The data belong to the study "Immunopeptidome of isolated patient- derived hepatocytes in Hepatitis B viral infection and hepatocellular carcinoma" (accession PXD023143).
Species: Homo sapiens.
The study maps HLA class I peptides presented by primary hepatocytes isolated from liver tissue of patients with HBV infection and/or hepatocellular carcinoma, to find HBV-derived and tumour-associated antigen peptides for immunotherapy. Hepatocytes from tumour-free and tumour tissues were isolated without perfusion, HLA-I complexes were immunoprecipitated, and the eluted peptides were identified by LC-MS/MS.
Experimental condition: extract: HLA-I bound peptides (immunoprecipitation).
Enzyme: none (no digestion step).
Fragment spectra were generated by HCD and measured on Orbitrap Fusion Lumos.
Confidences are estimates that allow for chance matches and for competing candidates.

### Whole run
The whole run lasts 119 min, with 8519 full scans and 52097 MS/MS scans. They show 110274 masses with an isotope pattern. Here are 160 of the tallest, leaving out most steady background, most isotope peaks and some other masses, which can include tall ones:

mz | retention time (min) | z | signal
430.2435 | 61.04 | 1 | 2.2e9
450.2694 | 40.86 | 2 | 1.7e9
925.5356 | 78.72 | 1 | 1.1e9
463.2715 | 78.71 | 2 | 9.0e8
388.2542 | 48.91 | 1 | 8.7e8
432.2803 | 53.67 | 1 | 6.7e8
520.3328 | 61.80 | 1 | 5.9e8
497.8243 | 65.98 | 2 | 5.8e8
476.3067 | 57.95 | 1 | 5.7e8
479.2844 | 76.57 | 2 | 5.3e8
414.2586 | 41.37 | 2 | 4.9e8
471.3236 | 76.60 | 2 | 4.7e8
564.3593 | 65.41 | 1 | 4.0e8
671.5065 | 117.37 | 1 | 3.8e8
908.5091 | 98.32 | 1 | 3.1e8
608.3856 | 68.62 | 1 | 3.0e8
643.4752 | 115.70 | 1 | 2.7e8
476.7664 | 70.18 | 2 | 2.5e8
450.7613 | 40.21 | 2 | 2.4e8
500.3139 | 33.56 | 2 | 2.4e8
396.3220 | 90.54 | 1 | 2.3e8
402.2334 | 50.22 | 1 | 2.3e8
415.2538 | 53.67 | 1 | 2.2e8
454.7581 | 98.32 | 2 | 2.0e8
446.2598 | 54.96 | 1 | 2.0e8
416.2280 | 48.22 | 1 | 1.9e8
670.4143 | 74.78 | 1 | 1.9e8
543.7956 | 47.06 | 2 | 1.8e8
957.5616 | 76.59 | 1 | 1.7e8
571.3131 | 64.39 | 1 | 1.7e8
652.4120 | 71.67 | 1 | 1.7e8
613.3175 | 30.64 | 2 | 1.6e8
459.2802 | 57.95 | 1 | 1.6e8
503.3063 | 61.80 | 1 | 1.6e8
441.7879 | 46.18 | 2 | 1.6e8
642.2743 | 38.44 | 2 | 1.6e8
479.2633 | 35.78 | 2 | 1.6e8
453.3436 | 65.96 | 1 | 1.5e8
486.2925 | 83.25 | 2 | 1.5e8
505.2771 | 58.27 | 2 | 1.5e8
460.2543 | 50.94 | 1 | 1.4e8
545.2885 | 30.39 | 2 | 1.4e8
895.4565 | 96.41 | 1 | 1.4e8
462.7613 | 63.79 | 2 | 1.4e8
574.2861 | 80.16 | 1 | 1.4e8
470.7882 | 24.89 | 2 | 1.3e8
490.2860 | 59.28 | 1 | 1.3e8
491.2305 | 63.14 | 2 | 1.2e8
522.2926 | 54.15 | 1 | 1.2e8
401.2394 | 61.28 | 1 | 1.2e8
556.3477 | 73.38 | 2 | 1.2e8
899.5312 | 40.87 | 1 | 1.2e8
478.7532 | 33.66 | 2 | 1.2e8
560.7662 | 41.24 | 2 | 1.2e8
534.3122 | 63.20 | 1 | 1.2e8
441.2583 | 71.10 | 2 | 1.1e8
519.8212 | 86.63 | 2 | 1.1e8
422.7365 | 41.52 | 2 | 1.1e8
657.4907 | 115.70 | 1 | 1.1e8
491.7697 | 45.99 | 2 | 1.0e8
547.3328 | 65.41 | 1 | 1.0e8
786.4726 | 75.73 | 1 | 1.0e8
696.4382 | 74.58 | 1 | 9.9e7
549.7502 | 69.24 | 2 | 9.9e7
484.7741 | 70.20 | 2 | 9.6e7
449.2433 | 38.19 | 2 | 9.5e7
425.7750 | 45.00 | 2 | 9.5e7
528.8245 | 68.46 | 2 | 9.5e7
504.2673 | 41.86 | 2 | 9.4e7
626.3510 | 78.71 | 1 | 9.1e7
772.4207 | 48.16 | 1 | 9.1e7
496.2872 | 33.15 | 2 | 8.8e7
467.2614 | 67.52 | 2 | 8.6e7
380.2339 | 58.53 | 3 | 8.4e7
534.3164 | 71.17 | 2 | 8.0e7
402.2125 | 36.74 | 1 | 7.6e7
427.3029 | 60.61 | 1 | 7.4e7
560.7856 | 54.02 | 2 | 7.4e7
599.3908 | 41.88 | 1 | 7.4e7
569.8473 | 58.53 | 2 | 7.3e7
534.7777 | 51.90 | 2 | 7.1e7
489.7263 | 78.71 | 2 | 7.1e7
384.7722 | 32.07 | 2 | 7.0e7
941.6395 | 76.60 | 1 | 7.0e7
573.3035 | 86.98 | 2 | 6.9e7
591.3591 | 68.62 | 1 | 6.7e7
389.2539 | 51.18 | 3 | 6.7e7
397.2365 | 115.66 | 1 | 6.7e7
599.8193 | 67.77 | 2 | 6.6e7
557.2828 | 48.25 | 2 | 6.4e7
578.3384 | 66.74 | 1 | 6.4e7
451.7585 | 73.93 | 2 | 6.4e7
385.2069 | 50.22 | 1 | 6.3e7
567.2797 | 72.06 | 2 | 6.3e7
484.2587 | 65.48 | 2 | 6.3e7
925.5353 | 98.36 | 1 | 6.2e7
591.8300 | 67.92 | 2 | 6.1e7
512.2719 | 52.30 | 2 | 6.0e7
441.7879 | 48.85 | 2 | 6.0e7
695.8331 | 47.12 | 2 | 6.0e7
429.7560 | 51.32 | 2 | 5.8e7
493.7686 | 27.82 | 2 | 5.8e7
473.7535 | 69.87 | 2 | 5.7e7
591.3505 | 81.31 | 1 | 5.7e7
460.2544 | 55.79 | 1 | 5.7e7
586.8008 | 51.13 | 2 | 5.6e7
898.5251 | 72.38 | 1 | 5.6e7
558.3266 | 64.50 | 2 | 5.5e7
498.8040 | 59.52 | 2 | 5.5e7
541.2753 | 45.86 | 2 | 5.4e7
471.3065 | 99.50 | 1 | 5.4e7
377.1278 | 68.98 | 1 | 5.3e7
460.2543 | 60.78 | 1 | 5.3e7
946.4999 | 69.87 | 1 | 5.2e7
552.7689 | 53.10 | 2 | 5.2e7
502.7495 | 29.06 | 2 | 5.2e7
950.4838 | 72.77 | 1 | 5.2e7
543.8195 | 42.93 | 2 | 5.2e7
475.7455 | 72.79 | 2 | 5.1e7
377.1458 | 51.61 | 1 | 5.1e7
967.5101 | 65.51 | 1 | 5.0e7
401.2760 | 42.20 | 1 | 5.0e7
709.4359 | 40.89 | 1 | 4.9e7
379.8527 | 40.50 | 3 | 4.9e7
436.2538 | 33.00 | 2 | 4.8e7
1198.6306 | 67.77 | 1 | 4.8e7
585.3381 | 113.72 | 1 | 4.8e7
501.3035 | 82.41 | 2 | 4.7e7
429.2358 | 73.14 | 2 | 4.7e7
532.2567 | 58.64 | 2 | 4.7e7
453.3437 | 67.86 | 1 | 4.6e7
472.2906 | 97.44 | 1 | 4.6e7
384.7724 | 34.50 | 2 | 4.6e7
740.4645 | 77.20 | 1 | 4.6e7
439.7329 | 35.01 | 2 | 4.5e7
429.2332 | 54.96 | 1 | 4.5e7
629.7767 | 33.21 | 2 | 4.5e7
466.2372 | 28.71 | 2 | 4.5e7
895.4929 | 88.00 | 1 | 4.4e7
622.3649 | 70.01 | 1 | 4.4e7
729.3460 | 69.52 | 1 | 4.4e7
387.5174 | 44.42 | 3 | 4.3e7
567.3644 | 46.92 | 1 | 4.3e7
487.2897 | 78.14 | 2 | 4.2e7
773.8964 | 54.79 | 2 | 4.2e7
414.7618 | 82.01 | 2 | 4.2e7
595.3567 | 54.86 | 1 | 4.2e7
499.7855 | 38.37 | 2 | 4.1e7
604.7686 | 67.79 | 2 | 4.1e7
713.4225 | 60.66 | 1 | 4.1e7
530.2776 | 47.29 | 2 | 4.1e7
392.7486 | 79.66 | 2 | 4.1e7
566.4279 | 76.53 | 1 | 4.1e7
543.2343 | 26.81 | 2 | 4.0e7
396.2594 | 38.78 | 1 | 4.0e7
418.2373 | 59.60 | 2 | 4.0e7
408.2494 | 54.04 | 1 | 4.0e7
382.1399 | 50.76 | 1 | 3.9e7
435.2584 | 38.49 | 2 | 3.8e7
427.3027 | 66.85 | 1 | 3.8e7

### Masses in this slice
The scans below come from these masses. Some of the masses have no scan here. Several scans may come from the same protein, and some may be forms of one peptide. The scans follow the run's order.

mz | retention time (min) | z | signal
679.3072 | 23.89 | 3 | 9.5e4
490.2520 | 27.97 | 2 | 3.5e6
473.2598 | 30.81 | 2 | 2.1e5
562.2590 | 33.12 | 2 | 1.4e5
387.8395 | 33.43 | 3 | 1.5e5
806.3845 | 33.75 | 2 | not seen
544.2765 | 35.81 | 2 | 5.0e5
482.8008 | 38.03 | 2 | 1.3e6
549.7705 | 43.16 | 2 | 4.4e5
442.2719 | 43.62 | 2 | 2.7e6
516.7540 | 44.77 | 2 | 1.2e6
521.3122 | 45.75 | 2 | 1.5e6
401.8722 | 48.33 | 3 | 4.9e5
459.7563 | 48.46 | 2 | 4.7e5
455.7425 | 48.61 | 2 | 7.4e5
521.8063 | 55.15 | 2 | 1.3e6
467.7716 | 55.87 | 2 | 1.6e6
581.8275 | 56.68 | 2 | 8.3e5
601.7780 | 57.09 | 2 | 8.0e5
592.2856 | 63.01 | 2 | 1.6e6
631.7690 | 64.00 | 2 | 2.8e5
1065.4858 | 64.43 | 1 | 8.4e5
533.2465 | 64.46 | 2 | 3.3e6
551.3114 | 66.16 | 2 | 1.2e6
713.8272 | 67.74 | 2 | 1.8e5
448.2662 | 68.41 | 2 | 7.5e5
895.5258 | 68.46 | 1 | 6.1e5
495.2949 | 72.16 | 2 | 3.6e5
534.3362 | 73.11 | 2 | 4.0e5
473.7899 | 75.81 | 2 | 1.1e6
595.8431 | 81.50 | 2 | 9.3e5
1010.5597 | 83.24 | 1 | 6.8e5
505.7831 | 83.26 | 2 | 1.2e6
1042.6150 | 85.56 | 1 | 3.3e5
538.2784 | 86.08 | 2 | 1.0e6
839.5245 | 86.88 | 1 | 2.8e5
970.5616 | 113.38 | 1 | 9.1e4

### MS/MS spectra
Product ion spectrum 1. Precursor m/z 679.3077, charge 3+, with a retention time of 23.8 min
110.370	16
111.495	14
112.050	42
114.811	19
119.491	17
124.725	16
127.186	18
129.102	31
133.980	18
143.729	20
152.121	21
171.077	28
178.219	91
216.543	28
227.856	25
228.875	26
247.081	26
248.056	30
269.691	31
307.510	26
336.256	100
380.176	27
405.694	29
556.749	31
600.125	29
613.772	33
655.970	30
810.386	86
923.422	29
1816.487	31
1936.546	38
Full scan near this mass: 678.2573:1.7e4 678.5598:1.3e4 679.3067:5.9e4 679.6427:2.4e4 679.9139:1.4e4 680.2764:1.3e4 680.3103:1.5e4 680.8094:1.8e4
Annotation: no ion series assigned
Proposed peptide: unassigned

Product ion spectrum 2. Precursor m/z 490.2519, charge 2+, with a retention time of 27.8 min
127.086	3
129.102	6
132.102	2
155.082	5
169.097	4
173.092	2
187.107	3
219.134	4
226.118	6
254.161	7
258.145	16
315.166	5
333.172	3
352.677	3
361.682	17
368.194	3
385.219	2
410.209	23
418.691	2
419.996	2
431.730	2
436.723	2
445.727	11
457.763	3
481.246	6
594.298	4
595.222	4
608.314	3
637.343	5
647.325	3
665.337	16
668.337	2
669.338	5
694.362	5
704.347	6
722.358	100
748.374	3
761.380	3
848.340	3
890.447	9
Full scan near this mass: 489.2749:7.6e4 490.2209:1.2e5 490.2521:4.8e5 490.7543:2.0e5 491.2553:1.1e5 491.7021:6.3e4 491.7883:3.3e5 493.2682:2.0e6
Annotation: 127.086 is int. PG-CO, 155.082 is int. PG, 169.097 is int. PA, 226.118 is int. AGP, 254.161 is b2, 258.145 is y3, 315.166 is y4, 333.172 is b7^2, 352.677 is b8-H2O^2, 361.682 is b8^2, 410.209 is b9^2, 436.723 is b10-H2O^2, 445.727 is b10^2, 481.246 is parent-H2O^2, 594.298 is b6, 637.343 is a7, 647.325 is b7-H2O, 665.337 is b7, 694.362 is a8, 704.347 is b8-H2O, 722.358 is b8, 890.447 is b10
Proposed peptide: RPGPEGAGPAA [0.99]

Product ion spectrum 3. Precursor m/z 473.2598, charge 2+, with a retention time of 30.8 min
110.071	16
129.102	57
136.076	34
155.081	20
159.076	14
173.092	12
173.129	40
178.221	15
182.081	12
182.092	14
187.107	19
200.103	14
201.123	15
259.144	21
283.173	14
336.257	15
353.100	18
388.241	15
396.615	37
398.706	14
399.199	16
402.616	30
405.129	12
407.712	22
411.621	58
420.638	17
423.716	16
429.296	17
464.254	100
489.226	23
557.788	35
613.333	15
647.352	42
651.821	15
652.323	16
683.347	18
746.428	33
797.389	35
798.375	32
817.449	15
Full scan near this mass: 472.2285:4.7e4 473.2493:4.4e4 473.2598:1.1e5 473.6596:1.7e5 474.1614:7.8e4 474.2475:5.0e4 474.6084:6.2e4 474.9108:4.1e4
Annotation: 182.092 is b2-H2O, 200.103 is b2, 398.706 is b8-H2O^2, 399.199 is b8-NH3^2, 407.712 is b8^2, 464.254 is parent-H2O^2, 647.352 is y6, 683.347 is b7-NH3, 746.428 is y7, 797.389 is b8-NH3, 817.449 is y8
Proposed peptide: QAVSRSANL [0.99]

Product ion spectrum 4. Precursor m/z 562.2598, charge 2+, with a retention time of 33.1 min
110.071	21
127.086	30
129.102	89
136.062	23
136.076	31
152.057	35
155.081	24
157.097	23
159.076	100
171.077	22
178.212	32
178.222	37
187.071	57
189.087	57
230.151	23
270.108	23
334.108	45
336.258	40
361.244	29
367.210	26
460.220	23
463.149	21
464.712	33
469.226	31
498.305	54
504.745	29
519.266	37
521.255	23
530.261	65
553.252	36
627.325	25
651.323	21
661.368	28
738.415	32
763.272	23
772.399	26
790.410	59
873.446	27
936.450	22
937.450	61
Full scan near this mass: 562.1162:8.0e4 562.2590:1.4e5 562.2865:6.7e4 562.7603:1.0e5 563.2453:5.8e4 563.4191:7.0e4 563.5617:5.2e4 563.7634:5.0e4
Annotation: 110.071 is immonium H, 136.076 is immonium Y, 159.076 is a2, 187.071 is b2, 230.151 is int. TK, 270.108 is b3-CH4SO, 334.108 is b3, 361.244 is y3, 367.210 is int. HTK, 460.220 is y7-H2O^2, 463.149 is b4, 469.226 is y7^2, 498.305 is y4, 504.745 is y8^2, 530.261 is parent-CH4SO^2, 553.252 is parent-H2O^2, 661.368 is y5, 763.272 is b6, 772.399 is y6-H2O, 790.410 is y6, 873.446 is y7-CH4SO, 937.450 is y7
Proposed peptide: DAM(+15.99)EYHTKI [0.99]

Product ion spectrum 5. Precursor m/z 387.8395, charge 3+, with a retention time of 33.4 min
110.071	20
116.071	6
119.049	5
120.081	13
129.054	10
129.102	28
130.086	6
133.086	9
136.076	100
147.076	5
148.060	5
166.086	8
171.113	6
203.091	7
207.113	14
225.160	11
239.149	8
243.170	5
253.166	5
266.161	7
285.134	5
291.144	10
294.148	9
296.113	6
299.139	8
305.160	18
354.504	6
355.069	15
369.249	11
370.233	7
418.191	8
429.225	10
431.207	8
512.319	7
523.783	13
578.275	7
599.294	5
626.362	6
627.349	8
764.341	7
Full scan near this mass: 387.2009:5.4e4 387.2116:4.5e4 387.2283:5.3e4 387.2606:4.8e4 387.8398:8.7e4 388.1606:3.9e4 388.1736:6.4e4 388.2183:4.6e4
Annotation: 110.071 is immonium H, 120.081 is immonium F, 136.076 is immonium Y, 294.148 is y2, 299.139 is a2, 418.191 is y7^2, 431.207 is y3, 578.275 is y4, 764.341 is y6
Proposed peptide: YYAGEFHKM(+15.99) [0.99]

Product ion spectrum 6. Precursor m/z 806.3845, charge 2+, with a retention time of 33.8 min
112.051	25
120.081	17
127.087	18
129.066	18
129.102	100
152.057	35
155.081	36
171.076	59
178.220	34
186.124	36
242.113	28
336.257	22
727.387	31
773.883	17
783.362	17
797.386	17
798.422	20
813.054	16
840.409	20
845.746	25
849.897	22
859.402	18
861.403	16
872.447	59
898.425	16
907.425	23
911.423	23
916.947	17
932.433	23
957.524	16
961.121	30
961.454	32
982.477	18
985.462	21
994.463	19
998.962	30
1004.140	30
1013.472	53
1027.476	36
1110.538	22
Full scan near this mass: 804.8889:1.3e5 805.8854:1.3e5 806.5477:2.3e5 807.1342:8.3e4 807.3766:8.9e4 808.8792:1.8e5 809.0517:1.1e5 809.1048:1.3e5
Annotation: no ion series assigned
Proposed peptide: no reliable match

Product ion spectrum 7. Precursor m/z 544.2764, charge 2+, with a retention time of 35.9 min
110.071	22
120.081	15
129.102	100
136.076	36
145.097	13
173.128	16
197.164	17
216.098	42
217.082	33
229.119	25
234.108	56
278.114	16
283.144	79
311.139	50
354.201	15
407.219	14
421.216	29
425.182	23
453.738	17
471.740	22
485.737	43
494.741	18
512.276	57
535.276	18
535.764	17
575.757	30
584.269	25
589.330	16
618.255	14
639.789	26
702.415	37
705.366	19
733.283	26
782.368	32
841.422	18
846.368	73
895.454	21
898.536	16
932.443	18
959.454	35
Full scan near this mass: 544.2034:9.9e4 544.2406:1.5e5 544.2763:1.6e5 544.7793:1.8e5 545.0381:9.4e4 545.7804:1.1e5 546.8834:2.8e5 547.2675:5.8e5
Annotation: 110.071 is immonium H, 229.119 is y2-H2O, 421.216 is b7^2, 485.737 is b8^2, 512.276 is parent-CH4SO^2, 535.276 is parent-H2O^2, 535.764 is parent-NH3^2, 618.255 is y5, 733.283 is y6, 782.368 is y7-CH4SO, 841.422 is b7, 846.368 is y7, 895.454 is y8-CH4SO, 959.454 is y8
Proposed peptide: KLLDSM(+15.99)HEV [0.90]

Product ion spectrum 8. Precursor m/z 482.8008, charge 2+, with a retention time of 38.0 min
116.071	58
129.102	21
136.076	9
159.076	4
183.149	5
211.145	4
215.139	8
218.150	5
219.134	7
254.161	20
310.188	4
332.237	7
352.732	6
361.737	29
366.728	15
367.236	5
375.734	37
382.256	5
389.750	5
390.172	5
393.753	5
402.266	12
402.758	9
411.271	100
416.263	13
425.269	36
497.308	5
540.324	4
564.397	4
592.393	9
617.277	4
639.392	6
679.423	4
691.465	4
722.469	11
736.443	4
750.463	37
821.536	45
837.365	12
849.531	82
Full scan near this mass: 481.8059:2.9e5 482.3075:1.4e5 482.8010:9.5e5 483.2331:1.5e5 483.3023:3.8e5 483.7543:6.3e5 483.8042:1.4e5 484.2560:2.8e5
Annotation: 116.071 is y1, 159.076 is int. SA, 183.149 is int. PL-CO, 211.145 is int. PL, 215.139 is y2, 254.161 is b2, 366.728 is b7-H2O^2, 375.734 is b7^2, 382.256 is b3, 416.263 is b8-H2O^2, 425.269 is b8^2, 564.397 is a5, 592.393 is b5, 679.423 is b6, 722.469 is a7, 750.463 is b7, 821.536 is a8, 849.531 is b8
Proposed peptide: RPKPLSAVP [0.99]

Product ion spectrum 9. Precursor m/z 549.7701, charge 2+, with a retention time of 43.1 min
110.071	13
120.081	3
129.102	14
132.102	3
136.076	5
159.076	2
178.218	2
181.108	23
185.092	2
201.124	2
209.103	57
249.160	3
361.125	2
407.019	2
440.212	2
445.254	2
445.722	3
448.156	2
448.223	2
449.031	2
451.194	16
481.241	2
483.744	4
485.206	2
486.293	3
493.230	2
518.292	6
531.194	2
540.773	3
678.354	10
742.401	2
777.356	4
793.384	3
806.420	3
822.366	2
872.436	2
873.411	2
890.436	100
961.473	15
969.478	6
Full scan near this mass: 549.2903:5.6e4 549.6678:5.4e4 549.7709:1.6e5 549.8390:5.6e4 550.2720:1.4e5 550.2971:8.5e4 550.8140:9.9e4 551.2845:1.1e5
Annotation: 110.071 is immonium H, 120.081 is immonium F, 132.102 is y1, 181.108 is a2, 209.103 is b2, 445.722 is y7^2, 481.241 is y8^2, 678.354 is y5, 793.384 is y6, 873.411 is y7-NH3, 890.436 is y7, 961.473 is y8
Proposed peptide: HAPDNFREL [0.99]

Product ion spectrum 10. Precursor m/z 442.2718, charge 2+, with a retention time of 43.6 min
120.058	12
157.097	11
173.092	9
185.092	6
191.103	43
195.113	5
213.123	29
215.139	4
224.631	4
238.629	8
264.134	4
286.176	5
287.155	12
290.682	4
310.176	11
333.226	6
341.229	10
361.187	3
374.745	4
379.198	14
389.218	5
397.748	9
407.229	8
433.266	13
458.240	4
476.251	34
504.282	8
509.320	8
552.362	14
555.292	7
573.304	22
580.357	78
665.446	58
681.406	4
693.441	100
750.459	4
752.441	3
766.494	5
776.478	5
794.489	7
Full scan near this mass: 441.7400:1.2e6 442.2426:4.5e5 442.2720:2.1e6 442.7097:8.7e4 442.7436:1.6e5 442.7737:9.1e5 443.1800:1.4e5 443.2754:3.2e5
Annotation: 173.092 is y2-H2O, 191.103 is y2, 215.139 is int. LT, 286.176 is y3-H2O, 290.682 is b6^2, 341.229 is b3, 397.748 is b8^2, 433.266 is parent-H2O^2, 509.320 is b5, 552.362 is a6, 580.357 is b6, 665.446 is a7, 681.406 is y7-H2O, 693.441 is b7, 752.441 is y8-H2O, 766.494 is a8, 776.478 is b8-H2O, 794.489 is b8
Proposed peptide: LARPAALTA [0.99]

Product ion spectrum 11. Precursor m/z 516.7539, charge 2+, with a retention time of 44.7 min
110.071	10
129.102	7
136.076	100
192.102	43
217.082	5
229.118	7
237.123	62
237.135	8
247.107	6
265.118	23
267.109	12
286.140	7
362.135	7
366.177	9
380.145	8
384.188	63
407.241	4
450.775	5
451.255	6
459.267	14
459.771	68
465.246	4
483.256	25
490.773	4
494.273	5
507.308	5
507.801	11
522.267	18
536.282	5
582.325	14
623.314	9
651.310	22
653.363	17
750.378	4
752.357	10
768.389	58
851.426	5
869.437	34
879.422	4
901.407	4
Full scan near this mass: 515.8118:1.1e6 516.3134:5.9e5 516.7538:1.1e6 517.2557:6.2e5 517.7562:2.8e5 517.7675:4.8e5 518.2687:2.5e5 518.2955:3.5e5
Annotation: 110.071 is immonium H, 136.076 is immonium Y, 217.082 is int. TD, 229.118 is y2-H2O, 237.123 is a2, 237.135 is int. VH, 247.107 is b2-H2O, 265.118 is b2, 267.109 is int. HE, 286.140 is int. DAV, 362.135 is b3-H2O, 366.177 is y3-H2O, 380.145 is b3, 384.188 is y3, 407.241 is int. AVVH, 465.246 is y4-H2O, 483.256 is y4, 582.325 is y5, 653.363 is y6, 750.378 is y7-H2O, 768.389 is y7, 851.426 is y8-H2O, 869.437 is y8
Proposed peptide: YTDAVVHEV [0.99]

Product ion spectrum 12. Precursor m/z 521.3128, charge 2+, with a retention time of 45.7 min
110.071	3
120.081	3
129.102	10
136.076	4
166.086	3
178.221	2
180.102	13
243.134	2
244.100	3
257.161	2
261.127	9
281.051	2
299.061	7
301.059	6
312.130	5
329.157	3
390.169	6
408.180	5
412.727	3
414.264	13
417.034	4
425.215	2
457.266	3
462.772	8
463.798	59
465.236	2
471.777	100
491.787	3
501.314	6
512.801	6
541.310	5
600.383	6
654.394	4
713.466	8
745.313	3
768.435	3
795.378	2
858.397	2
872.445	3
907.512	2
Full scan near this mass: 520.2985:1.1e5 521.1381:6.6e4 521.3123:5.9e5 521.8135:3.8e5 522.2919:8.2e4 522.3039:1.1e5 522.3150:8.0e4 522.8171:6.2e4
Annotation: 257.161 is y2-NH3, 312.130 is b3-NH3, 329.157 is b3, 425.215 is b4-NH3, 462.772 is b8^2, 463.798 is y8^2, 501.314 is y4, 512.801 is parent-NH3^2, 541.310 is b5, 600.383 is y5, 654.394 is b6, 713.466 is y6, 768.435 is b7, 907.512 is b8-NH3
Proposed peptide: DGRLVINRV [0.99]

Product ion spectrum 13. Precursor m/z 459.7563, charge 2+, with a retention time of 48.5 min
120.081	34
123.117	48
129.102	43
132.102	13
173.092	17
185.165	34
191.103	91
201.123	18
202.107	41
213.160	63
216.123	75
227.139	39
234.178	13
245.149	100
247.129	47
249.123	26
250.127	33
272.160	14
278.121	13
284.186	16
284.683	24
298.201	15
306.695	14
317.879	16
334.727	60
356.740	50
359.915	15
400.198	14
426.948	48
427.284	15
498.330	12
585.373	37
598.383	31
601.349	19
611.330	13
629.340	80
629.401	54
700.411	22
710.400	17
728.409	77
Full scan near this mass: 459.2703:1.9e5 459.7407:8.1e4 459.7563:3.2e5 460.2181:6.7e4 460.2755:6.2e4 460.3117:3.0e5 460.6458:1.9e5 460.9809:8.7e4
Annotation: 173.092 is y2-H2O, 191.103 is y2, 272.160 is y3-H2O, 400.198 is int. WGGV, 601.349 is a6, 611.330 is b6-H2O, 629.340 is b6, 700.411 is a7, 710.400 is b7-H2O, 728.409 is b7
Proposed peptide: KTWGGVVTA [0.90]

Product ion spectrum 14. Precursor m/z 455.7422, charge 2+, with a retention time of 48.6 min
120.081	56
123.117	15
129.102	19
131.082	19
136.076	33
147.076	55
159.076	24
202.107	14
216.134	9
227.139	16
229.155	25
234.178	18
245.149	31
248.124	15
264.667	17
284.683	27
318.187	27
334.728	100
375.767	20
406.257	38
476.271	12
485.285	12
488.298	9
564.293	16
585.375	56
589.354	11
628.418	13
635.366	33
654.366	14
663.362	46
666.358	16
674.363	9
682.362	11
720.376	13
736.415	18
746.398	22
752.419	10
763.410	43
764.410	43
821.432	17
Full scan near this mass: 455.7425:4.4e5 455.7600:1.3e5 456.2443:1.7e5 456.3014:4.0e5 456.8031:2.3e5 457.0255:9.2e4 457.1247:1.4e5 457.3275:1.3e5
Annotation: 120.081 is immonium F, 136.076 is immonium Y, 147.076 is y2, 248.124 is y3, 564.293 is b4, 635.366 is a5, 663.362 is b5, 666.358 is y6, 674.363 is int. PRYVTG, 736.415 is a6, 746.398 is b6-H2O, 763.410 is y7, 764.410 is b6, 821.432 is b7
Proposed peptide: FPRYVTGA [0.99]

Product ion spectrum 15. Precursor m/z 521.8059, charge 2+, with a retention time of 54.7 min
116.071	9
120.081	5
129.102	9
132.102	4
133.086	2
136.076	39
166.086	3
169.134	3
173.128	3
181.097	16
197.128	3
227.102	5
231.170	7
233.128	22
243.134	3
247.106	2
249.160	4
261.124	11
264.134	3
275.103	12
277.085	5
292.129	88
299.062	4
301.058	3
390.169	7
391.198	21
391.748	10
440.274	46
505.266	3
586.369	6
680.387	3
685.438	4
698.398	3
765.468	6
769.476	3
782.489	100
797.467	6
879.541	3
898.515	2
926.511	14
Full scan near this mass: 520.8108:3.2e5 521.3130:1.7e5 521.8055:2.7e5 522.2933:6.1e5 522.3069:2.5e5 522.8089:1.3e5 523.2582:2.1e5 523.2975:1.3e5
Annotation: 136.076 is immonium Y, 169.134 is int. PV-CO, 197.128 is int. PV, 233.128 is a2, 261.124 is b2, 391.748 is y7^2, 440.274 is y8^2, 586.369 is y5, 685.438 is y6, 765.468 is y7-NH3, 782.489 is y7, 879.541 is y8
Proposed peptide: YPPVLRQAV [0.60]; else YPPVQVIRA [0.25]
Another sequence also explains some of the peaks.

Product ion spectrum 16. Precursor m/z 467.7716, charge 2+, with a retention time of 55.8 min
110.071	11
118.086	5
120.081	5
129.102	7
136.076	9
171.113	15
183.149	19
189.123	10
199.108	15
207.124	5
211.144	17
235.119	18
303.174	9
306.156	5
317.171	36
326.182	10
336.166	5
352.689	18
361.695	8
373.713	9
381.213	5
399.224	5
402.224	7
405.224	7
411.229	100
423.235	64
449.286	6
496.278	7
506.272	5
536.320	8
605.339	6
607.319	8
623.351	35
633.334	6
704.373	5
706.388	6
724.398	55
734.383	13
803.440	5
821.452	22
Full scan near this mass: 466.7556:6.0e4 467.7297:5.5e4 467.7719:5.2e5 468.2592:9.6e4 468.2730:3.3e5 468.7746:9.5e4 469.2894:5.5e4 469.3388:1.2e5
Annotation: 110.071 is immonium H, 118.086 is y1, 171.113 is y2-H2O, 183.149 is a2, 189.123 is y2, 199.108 is int. PT, 207.124 is int. PH-CO, 211.144 is b2, 235.119 is int. PH, 303.174 is y6-H2O^2, 306.156 is int. PHA, 326.182 is y3, 373.713 is b7^2, 381.213 is b4-H2O, 399.224 is b4, 402.224 is y8-H2O^2, 405.224 is y4-H2O, 411.229 is y8^2, 423.235 is y4, 496.278 is int. PTSLP, 536.320 is y5, 605.339 is y6-H2O, 623.351 is y6, 633.334 is int. PTSLPH, 706.388 is y7-H2O, 724.398 is y7, 803.440 is y8-H2O, 821.452 is y8
Proposed peptide: LPTSLPHAV [0.50]; else IPTSLPHAV [0.50]
Leucine and isoleucine cannot be told apart here.

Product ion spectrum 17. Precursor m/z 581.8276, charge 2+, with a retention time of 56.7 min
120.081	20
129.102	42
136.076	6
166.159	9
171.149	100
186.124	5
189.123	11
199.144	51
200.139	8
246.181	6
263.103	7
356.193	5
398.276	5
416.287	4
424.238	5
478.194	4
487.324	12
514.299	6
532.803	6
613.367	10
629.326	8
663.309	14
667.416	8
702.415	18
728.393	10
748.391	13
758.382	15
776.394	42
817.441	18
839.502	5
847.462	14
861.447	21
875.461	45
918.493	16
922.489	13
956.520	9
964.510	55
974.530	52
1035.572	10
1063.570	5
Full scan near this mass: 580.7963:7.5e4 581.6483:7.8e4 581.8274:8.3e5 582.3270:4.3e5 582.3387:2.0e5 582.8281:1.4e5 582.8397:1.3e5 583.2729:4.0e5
Annotation: 120.081 is immonium F, 171.149 is a2, 186.124 is int. GK, 189.123 is y2, 199.144 is b2, 263.103 is int. FD, 398.276 is int. GKLV, 478.194 is int. FDSQ, 487.324 is y5, 702.415 is y7, 817.441 is y8, 861.447 is b8, 956.520 is b9-H2O, 964.510 is y9, 974.530 is b9, 1063.570 is y10
Proposed peptide: VVFDSQGKLVA [0.99]
Further peaks fit a co-eluting peptide: KLYDIDVAKV, charge 2, m/z 582.34; its peaks: 246.181 is y2, 416.287 is y4, 748.391 is b6, 847.462 is b7, 918.493 is b8, 922.489 is y8, 1035.572 is y9

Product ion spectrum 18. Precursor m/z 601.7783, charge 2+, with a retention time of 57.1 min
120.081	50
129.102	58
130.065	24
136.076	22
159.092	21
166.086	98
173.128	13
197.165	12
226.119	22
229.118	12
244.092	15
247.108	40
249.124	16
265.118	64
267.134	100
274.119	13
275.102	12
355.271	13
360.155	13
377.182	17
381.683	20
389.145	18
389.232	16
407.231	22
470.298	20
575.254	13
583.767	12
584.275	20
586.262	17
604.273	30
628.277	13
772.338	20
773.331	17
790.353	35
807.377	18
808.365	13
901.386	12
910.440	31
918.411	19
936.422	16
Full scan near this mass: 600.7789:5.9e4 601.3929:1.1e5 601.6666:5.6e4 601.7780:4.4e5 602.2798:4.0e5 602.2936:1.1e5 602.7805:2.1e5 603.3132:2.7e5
Annotation: 120.081 is immonium F, 136.076 is immonium Y, 159.092 is immonium W, 166.086 is y1, 249.124 is y2-H2O, 265.118 is a2, 267.134 is y2, 274.119 is int. SW, 275.102 is b2-H2O, 377.182 is y3-H2O, 389.145 is b3-H2O, 604.273 is b5-H2O, 790.353 is b6-H2O, 808.365 is b6, 910.440 is y7, 918.411 is b7-H2O, 936.422 is b7
Proposed peptide: EYNKSWQTF [0.99]

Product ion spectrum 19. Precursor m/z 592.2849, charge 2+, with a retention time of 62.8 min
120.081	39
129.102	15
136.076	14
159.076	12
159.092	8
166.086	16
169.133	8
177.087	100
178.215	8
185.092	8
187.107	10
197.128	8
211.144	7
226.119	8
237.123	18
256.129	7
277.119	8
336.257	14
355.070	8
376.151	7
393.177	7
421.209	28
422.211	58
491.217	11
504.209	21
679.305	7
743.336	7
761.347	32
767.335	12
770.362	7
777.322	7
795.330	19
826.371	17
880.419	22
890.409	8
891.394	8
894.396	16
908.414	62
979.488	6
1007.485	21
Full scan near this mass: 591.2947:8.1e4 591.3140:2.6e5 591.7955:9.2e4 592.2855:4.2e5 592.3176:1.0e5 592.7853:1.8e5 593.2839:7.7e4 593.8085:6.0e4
Annotation: 120.081 is immonium F, 136.076 is immonium Y, 159.076 is y2-H2O, 177.087 is y2, 187.107 is int. VS, 211.144 is b2, 376.151 is int. PYD, 504.209 is int. PYDQ, 743.336 is b7-H2O, 761.347 is b7, 880.419 is a8, 890.409 is b8-H2O, 891.394 is b8-NH3, 908.414 is b8, 979.488 is a9, 1007.485 is b9
Proposed peptide: IPYDQSGFVSA [0.90]

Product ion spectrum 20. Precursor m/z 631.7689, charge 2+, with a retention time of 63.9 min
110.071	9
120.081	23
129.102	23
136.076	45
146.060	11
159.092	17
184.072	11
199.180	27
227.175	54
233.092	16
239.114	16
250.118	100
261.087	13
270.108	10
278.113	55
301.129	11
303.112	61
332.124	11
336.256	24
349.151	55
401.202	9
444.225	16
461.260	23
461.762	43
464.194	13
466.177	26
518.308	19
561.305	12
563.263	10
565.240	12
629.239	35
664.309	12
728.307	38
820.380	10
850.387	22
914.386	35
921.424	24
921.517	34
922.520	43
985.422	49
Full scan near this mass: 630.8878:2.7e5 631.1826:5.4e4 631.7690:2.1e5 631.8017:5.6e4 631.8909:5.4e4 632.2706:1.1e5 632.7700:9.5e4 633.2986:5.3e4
Annotation: 110.071 is immonium H, 136.076 is immonium Y, 159.092 is immonium W, 239.114 is y2-CH4SO, 250.118 is a2, 261.087 is b2-NH3, 278.113 is b2, 301.129 is int. YH, 303.112 is y2, 332.124 is b3-NH3, 349.151 is b3, 464.194 is int. YYH, 466.177 is y3, 563.263 is int. VYYH, 565.240 is y4-CH4SO, 629.239 is y4, 664.309 is y5-CH4SO, 728.307 is y5, 850.387 is y6-CH4SO, 914.386 is y6, 921.424 is y7-CH4SO, 985.422 is y7
Proposed peptide: NYAWVYYHM(+15.99) [0.99]

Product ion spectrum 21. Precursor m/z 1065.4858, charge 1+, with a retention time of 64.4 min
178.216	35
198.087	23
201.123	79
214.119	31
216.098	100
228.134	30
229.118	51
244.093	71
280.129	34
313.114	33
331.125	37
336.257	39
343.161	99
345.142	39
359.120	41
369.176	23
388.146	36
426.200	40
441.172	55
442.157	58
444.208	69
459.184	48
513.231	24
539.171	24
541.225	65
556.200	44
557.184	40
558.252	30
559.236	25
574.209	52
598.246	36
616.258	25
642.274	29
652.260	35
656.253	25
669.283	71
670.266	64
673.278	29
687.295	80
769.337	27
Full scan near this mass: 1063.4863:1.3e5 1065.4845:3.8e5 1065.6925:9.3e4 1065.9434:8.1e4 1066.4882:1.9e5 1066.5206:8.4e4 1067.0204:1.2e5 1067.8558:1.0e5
Annotation: 198.087 is int. NT-H2O, 201.123 is a2, 214.119 is int. VN, 216.098 is int. NT, 228.134 is int. IN, 229.118 is b2, 244.093 is int. DGA, 280.129 is y2, 313.114 is int. NTD-H2O, 331.125 is int. NTD, 343.161 is b3, 345.142 is int. TDGA, 388.146 is int. NTDG, 444.208 is b4, 541.225 is b5-H2O, 559.236 is b5, 598.246 is b6-H2O, 616.258 is b6, 669.283 is b7-H2O, 670.266 is b7-NH3, 687.295 is b7, 769.337 is b8-NH3
Proposed peptide: DINTDGAVNF [0.99]

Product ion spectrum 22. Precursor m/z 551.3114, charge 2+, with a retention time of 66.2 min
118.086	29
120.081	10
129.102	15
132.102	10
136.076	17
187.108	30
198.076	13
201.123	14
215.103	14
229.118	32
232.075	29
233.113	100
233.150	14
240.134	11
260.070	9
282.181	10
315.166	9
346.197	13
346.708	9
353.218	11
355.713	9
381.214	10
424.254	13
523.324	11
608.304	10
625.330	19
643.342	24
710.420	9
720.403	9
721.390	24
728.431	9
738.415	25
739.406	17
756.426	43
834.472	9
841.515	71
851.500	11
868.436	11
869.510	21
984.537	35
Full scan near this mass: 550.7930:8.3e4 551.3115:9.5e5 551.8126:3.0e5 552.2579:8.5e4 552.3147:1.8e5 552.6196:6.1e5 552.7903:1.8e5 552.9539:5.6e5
Annotation: 118.086 is y1, 201.123 is int. SI, 215.103 is y2-H2O, 229.118 is int. ID, 233.113 is y2, 240.134 is b2-H2O, 315.166 is int. LNS, 346.197 is y3, 424.254 is b4-H2O, 625.330 is b6-H2O, 643.342 is b6, 728.431 is a7, 738.415 is b7-H2O, 739.406 is b7-NH3, 756.426 is b7, 841.515 is a8, 851.500 is b8-H2O, 869.510 is b8, 984.537 is b9
Proposed peptide: EKALNSIIDV [0.90]

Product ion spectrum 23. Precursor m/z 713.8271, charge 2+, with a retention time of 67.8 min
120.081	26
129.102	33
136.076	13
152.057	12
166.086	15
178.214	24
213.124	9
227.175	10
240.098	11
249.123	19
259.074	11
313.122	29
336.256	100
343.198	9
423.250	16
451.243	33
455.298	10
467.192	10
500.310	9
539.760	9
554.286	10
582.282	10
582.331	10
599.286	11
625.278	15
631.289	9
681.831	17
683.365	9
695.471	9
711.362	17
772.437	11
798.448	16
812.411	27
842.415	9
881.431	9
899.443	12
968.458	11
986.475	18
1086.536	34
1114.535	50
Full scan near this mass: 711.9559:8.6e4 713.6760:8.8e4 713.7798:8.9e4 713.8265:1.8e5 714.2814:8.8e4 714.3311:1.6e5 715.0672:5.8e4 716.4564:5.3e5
Annotation: 120.081 is immonium F, 136.076 is immonium Y, 166.086 is y1, 249.123 is y2-CH4SO, 313.122 is y2, 423.250 is a3, 451.243 is b3, 631.289 is b10^2, 681.831 is parent-CH4SO^2, 683.365 is a5, 711.362 is b5, 812.411 is b6, 881.431 is b7-H2O, 899.443 is b7, 968.458 is b8-H2O, 986.475 is b8, 1086.536 is a9, 1114.535 is b9
Proposed peptide: RFFPYTSSQM(+15.99)F [0.99]

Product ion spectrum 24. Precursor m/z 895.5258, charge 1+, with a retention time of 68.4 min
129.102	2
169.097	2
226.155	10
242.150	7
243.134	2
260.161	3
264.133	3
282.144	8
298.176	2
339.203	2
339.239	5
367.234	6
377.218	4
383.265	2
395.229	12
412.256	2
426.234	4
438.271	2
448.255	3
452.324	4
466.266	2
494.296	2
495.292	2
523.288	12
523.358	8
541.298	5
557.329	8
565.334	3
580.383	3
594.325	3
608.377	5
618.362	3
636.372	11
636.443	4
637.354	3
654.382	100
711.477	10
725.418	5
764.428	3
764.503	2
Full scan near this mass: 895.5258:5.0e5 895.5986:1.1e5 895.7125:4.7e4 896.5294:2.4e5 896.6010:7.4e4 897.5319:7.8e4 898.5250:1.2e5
Annotation: 169.097 is int. AP, 242.150 is b3, 260.161 is y2, 264.133 is int. PPS-H2O, 282.144 is int. PPS, 298.176 is int. PSI, 339.203 is b4, 395.229 is int. PPSI, 426.234 is int. PSIQ, 495.292 is a6, 523.288 is b6, 557.329 is y5, 608.377 is a7, 618.362 is b7-H2O, 636.372 is b7, 637.354 is y6-NH3, 654.382 is y6, 725.418 is y7, 764.428 is b8
Proposed peptide: VAAPPSIQI [0.99]

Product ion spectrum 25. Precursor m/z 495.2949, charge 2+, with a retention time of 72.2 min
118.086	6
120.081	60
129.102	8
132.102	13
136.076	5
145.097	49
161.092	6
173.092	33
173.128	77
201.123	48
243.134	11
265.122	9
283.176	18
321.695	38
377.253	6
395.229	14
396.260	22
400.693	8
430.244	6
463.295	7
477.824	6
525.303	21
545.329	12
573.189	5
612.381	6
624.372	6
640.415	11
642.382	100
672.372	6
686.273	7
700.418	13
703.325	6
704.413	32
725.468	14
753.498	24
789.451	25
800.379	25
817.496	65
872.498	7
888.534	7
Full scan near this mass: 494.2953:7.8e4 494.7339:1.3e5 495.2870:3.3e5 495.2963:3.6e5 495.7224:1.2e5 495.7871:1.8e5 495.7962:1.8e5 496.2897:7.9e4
Annotation: 118.086 is y1, 145.097 is a2, 173.092 is b2, 201.123 is y2-CH4SO, 265.122 is y2, 463.295 is parent-CH4SO^2, 612.381 is b6, 640.415 is y6-CH4SO, 704.413 is y6, 725.468 is b7, 753.498 is y7-CH4SO, 817.496 is y7, 872.498 is b8, 888.534 is y8
Proposed peptide: TALGRLLM(+15.99)V [0.98]

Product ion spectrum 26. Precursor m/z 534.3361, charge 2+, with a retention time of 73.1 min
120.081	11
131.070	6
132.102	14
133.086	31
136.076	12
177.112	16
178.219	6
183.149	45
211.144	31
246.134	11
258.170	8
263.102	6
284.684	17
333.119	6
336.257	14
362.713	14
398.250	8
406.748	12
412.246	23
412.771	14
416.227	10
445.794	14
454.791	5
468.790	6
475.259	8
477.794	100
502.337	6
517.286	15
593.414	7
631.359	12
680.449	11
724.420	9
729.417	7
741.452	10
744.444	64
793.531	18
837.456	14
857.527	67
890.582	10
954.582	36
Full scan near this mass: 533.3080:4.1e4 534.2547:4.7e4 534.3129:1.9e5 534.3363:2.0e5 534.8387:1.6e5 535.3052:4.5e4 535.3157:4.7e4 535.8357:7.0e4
Annotation: 132.102 is y1, 183.149 is a2, 211.144 is b2, 445.794 is y8-CH4SO^2, 468.790 is b8^2, 475.259 is y4, 477.794 is y8^2, 502.337 is parent-CH4SO^2, 593.414 is b5, 631.359 is y5, 680.449 is y6-CH4SO, 724.420 is int. PILRPM(+15.99), 744.444 is y6, 793.531 is y7-CH4SO, 857.527 is y7, 890.582 is y8-CH4SO, 954.582 is y8
Proposed peptide: LPILRPM(+15.99)VL [0.99]

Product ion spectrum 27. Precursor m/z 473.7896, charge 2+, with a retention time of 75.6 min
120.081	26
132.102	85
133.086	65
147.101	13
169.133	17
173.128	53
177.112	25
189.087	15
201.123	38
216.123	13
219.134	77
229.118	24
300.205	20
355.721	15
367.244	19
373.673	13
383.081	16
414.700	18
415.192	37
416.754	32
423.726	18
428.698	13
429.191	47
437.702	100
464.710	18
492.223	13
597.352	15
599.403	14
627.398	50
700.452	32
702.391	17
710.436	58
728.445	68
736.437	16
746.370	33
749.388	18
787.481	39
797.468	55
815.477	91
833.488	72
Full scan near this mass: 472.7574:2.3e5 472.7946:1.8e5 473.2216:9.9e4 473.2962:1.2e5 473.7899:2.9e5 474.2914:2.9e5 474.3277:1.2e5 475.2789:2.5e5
Annotation: 120.081 is immonium F, 132.102 is y1, 189.087 is int. TS, 201.123 is y2-H2O, 219.134 is y2, 355.721 is b6-H2O^2, 367.244 is b3, 599.403 is a5, 627.398 is b5, 700.452 is a6, 702.391 is int. PRIFTS, 710.436 is b6-H2O, 728.445 is b6, 736.437 is y6, 787.481 is a7, 797.468 is b7-H2O, 815.477 is b7, 833.488 is y7
Proposed peptide: LPRIFTSI [0.99]

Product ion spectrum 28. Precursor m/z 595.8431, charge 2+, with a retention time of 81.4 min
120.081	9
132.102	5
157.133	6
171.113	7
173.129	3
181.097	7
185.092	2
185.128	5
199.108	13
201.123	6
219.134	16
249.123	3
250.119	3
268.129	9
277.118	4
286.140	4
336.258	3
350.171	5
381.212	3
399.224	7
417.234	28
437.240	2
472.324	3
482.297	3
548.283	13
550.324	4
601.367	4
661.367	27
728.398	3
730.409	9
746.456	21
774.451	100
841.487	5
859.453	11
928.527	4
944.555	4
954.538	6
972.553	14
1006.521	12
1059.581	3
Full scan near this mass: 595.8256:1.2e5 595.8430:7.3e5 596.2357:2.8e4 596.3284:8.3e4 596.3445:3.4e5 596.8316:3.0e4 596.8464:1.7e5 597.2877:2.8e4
Annotation: 132.102 is y1, 171.113 is int. PT-CO, 181.097 is int. PT-H2O, 199.108 is int. PT, 201.123 is y2-H2O, 219.134 is y2, 268.129 is int. PTS-H2O, 286.140 is int. PTS, 399.224 is y4-H2O, 417.234 is y4, 548.283 is b4, 661.367 is b5, 746.456 is a6, 774.451 is b6, 944.555 is a8, 954.538 is b8-H2O, 972.553 is b8, 1059.581 is b9
Proposed peptide: RYIDLLPTSL [0.50]; else RYIDLIPTSL [0.50]
Leucine and isoleucine cannot be told apart here.
Further peaks fit a co-eluting peptide: ALFEEELARL, charge 2, m/z 595.82; its peaks: 185.128 is b2, 472.324 is y4, 601.367 is y5, 730.409 is y6, 859.453 is y7, 1006.521 is y8

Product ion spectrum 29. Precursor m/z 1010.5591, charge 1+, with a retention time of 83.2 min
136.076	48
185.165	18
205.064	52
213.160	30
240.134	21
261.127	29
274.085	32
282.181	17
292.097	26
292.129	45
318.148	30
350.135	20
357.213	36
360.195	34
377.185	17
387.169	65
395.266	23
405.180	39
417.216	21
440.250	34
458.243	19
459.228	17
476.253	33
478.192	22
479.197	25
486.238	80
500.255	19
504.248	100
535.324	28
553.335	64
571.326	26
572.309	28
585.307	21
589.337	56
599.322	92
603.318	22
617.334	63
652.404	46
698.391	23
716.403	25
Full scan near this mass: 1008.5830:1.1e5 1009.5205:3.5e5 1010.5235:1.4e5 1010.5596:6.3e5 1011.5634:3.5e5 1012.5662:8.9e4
Annotation: 136.076 is immonium Y, 185.165 is a2, 213.160 is b2, 274.085 is int. M(+15.99)GS-H2O, 292.097 is int. M(+15.99)GS, 318.148 is int. LM(+15.99)G, 357.213 is int. GSLV, 360.195 is b3, 405.180 is int. LM(+15.99)GS, 417.216 is b4, 440.250 is b5-CH4SO, 476.253 is a5, 486.238 is b5-H2O, 504.248 is b5, 553.335 is b6-CH4SO, 589.337 is a6, 599.322 is b6-H2O, 617.334 is b6, 652.404 is b7-CH4SO, 698.391 is b7-H2O, 716.403 is b7
Proposed peptide: VLM(+15.99)GSLVYL [0.99]

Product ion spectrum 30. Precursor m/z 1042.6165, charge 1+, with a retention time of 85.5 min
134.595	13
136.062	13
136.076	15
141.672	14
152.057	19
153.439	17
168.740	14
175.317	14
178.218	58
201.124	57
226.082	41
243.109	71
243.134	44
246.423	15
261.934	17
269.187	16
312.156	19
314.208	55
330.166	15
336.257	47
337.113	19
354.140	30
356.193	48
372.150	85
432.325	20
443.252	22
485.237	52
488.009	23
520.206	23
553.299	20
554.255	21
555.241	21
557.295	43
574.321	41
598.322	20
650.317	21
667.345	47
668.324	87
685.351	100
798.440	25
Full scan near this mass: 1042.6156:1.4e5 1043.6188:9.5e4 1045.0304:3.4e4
Annotation: 201.124 is b2, 314.208 is b3, 354.140 is int. ENQ-H2O, 356.193 is int. NQI, 372.150 is int. ENQ, 443.252 is b4, 485.237 is int. IENQ, 557.295 is b5, 667.345 is b6-H2O, 668.324 is b6-NH3, 685.351 is b6, 798.440 is b7
Proposed peptide: SLIENQILL [0.98]

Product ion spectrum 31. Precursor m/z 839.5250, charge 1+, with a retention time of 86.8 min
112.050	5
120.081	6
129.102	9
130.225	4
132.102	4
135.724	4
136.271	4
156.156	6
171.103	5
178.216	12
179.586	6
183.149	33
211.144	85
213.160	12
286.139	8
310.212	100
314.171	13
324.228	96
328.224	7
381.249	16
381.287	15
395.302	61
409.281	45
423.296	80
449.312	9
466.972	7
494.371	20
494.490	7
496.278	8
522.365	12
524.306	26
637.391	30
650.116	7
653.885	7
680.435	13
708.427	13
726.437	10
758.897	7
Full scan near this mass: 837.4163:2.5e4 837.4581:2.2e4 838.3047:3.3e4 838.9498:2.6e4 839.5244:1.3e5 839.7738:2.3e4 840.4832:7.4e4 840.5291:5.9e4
Annotation: 132.102 is y1, 183.149 is a2, 211.144 is b2, 213.160 is int. LV, 286.139 is int. VDA, 310.212 is int. PLV, 314.171 is int. VVD, 324.228 is b3, 395.302 is a4, 409.281 is int. PLVV, 423.296 is b4, 494.371 is a5, 522.365 is b5, 524.306 is int. PLVVD, 637.391 is b6, 680.435 is a7, 708.427 is b7, 726.437 is y7
Proposed peptide: LPLVVDAI [0.99]

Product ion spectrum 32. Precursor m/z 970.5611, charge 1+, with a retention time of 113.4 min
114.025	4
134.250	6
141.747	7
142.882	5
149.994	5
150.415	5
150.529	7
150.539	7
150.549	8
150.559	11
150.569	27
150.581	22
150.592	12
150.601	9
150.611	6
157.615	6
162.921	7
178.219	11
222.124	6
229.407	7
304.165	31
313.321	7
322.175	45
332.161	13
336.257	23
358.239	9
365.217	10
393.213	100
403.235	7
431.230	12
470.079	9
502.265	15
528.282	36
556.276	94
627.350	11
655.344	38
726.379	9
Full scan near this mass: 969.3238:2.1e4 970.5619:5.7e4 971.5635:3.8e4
Annotation: 322.175 is b3, 332.161 is int. PAY, 365.217 is a4, 393.213 is b4, 431.230 is int. PAYV, 502.265 is int. PAYVA, 528.282 is a5, 556.276 is b5, 627.350 is a6, 655.344 is b6, 726.379 is b7
Proposed peptide: (-17.03)-QLPAYVAIL [0.99]

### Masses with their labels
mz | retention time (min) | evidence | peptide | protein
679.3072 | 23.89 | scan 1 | no label | -
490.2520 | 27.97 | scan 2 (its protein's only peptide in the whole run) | RPGPEGAGPAA | KLF16 (rests on one peptide)
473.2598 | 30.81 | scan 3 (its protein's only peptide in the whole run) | QAVSRSANL | PSTPIP2 (rests on one peptide)
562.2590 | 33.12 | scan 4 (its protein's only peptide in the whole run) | DAM(+15.99)EYHTKI | METTL4 (rests on one peptide)
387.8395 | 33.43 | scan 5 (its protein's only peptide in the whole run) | YYAGEFHKM(+15.99) | PIKFYVE (rests on one peptide)
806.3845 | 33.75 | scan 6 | no label | -
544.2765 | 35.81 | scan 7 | KLLDSM(+15.99)HEV | -
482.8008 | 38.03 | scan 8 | RPKPLSAVP | AHCTF1
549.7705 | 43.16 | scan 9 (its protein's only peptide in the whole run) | HAPDNFREL | SLC12A4 (rests on one peptide)
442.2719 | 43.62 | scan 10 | LARPAALTA | TXNDC5
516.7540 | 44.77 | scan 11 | YTDAVVHEV | CYP2C9 (or a close relative)
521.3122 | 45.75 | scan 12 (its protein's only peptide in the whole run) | DGRLVINRV | EIPR1 (rests on one peptide)
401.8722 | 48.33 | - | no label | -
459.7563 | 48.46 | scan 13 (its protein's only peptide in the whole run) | KTWGGVVTA | SLC38A7 (rests on one peptide)
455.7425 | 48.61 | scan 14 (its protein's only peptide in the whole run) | FPRYVTGA | CCNK (rests on one peptide)
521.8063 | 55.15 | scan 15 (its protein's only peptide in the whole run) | YPPVLRQAV (uncertain) | SUPT6H, if the peptide is right (rests on one peptide)
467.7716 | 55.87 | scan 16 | LPTSLPHAV (I or L uncertain) | CYP2C9 (or a close relative)
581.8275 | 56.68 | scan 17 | VVFDSQGKLVA | VNN1
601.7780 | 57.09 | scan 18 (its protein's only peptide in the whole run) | EYNKSWQTF | ZNF583 (rests on one peptide)
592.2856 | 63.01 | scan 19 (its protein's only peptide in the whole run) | IPYDQSGFVSA | PTOV1 (rests on one peptide)
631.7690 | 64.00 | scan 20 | NYAWVYYHM(+15.99) | IFIT2 (or a close relative)
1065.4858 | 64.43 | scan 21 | DINTDGAVNF | S100A8
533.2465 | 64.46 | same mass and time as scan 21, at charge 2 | DINTDGAVNF | S100A8
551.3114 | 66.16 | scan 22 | EKALNSIIDV | S100A8
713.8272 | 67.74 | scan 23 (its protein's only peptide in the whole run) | RFFPYTSSQM(+15.99)F | PIAS1 (rests on one peptide)
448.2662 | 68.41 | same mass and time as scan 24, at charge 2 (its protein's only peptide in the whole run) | VAAPPSIQI | IFT43 (rests on one peptide)
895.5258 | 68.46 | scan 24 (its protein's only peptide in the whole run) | VAAPPSIQI | IFT43 (rests on one peptide)
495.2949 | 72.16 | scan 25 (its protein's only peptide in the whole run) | TALGRLLM(+15.99)V | XPO7 (rests on one peptide)
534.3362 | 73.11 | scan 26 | LPILRPM(+15.99)VL | MLXIP
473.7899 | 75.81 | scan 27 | LPRIFTSI | PHB1
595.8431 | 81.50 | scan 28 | RYIDLLPTSL (I or L uncertain) | CYP2C9 (or a close relative)
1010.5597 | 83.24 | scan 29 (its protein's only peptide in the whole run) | VLM(+15.99)GSLVYL | RMND5A (rests on one peptide)
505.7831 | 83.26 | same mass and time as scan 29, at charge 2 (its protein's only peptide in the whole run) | VLM(+15.99)GSLVYL | RMND5A (rests on one peptide)
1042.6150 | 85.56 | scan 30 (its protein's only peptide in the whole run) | SLIENQILL | WWC2 (rests on one peptide)
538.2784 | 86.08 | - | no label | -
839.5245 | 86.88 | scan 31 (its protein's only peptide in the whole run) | LPLVVDAI | ANKFY1 (rests on one peptide)
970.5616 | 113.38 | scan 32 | (-17.03)-QLPAYVAIL | VNN1

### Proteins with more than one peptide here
- Scans 11, 16 and 28: 3 peptides of Cytochrome P450 2C9 (CYP2C9, P11712). These scans cover residues 347-355 and 357-370 of its 490 residues. Each could also come from a close relative.
- Scans 17 and 32: 2 peptides of Pantetheinase (VNN1, O95497). These scans cover residues 4-12 and 164-174 of its 513 residues.
- Scans 21 and 22: 2 peptides of Protein S100-A8 (S100A8, P05109). These scans cover residues 6-15 and 59-68 of its 93 residues.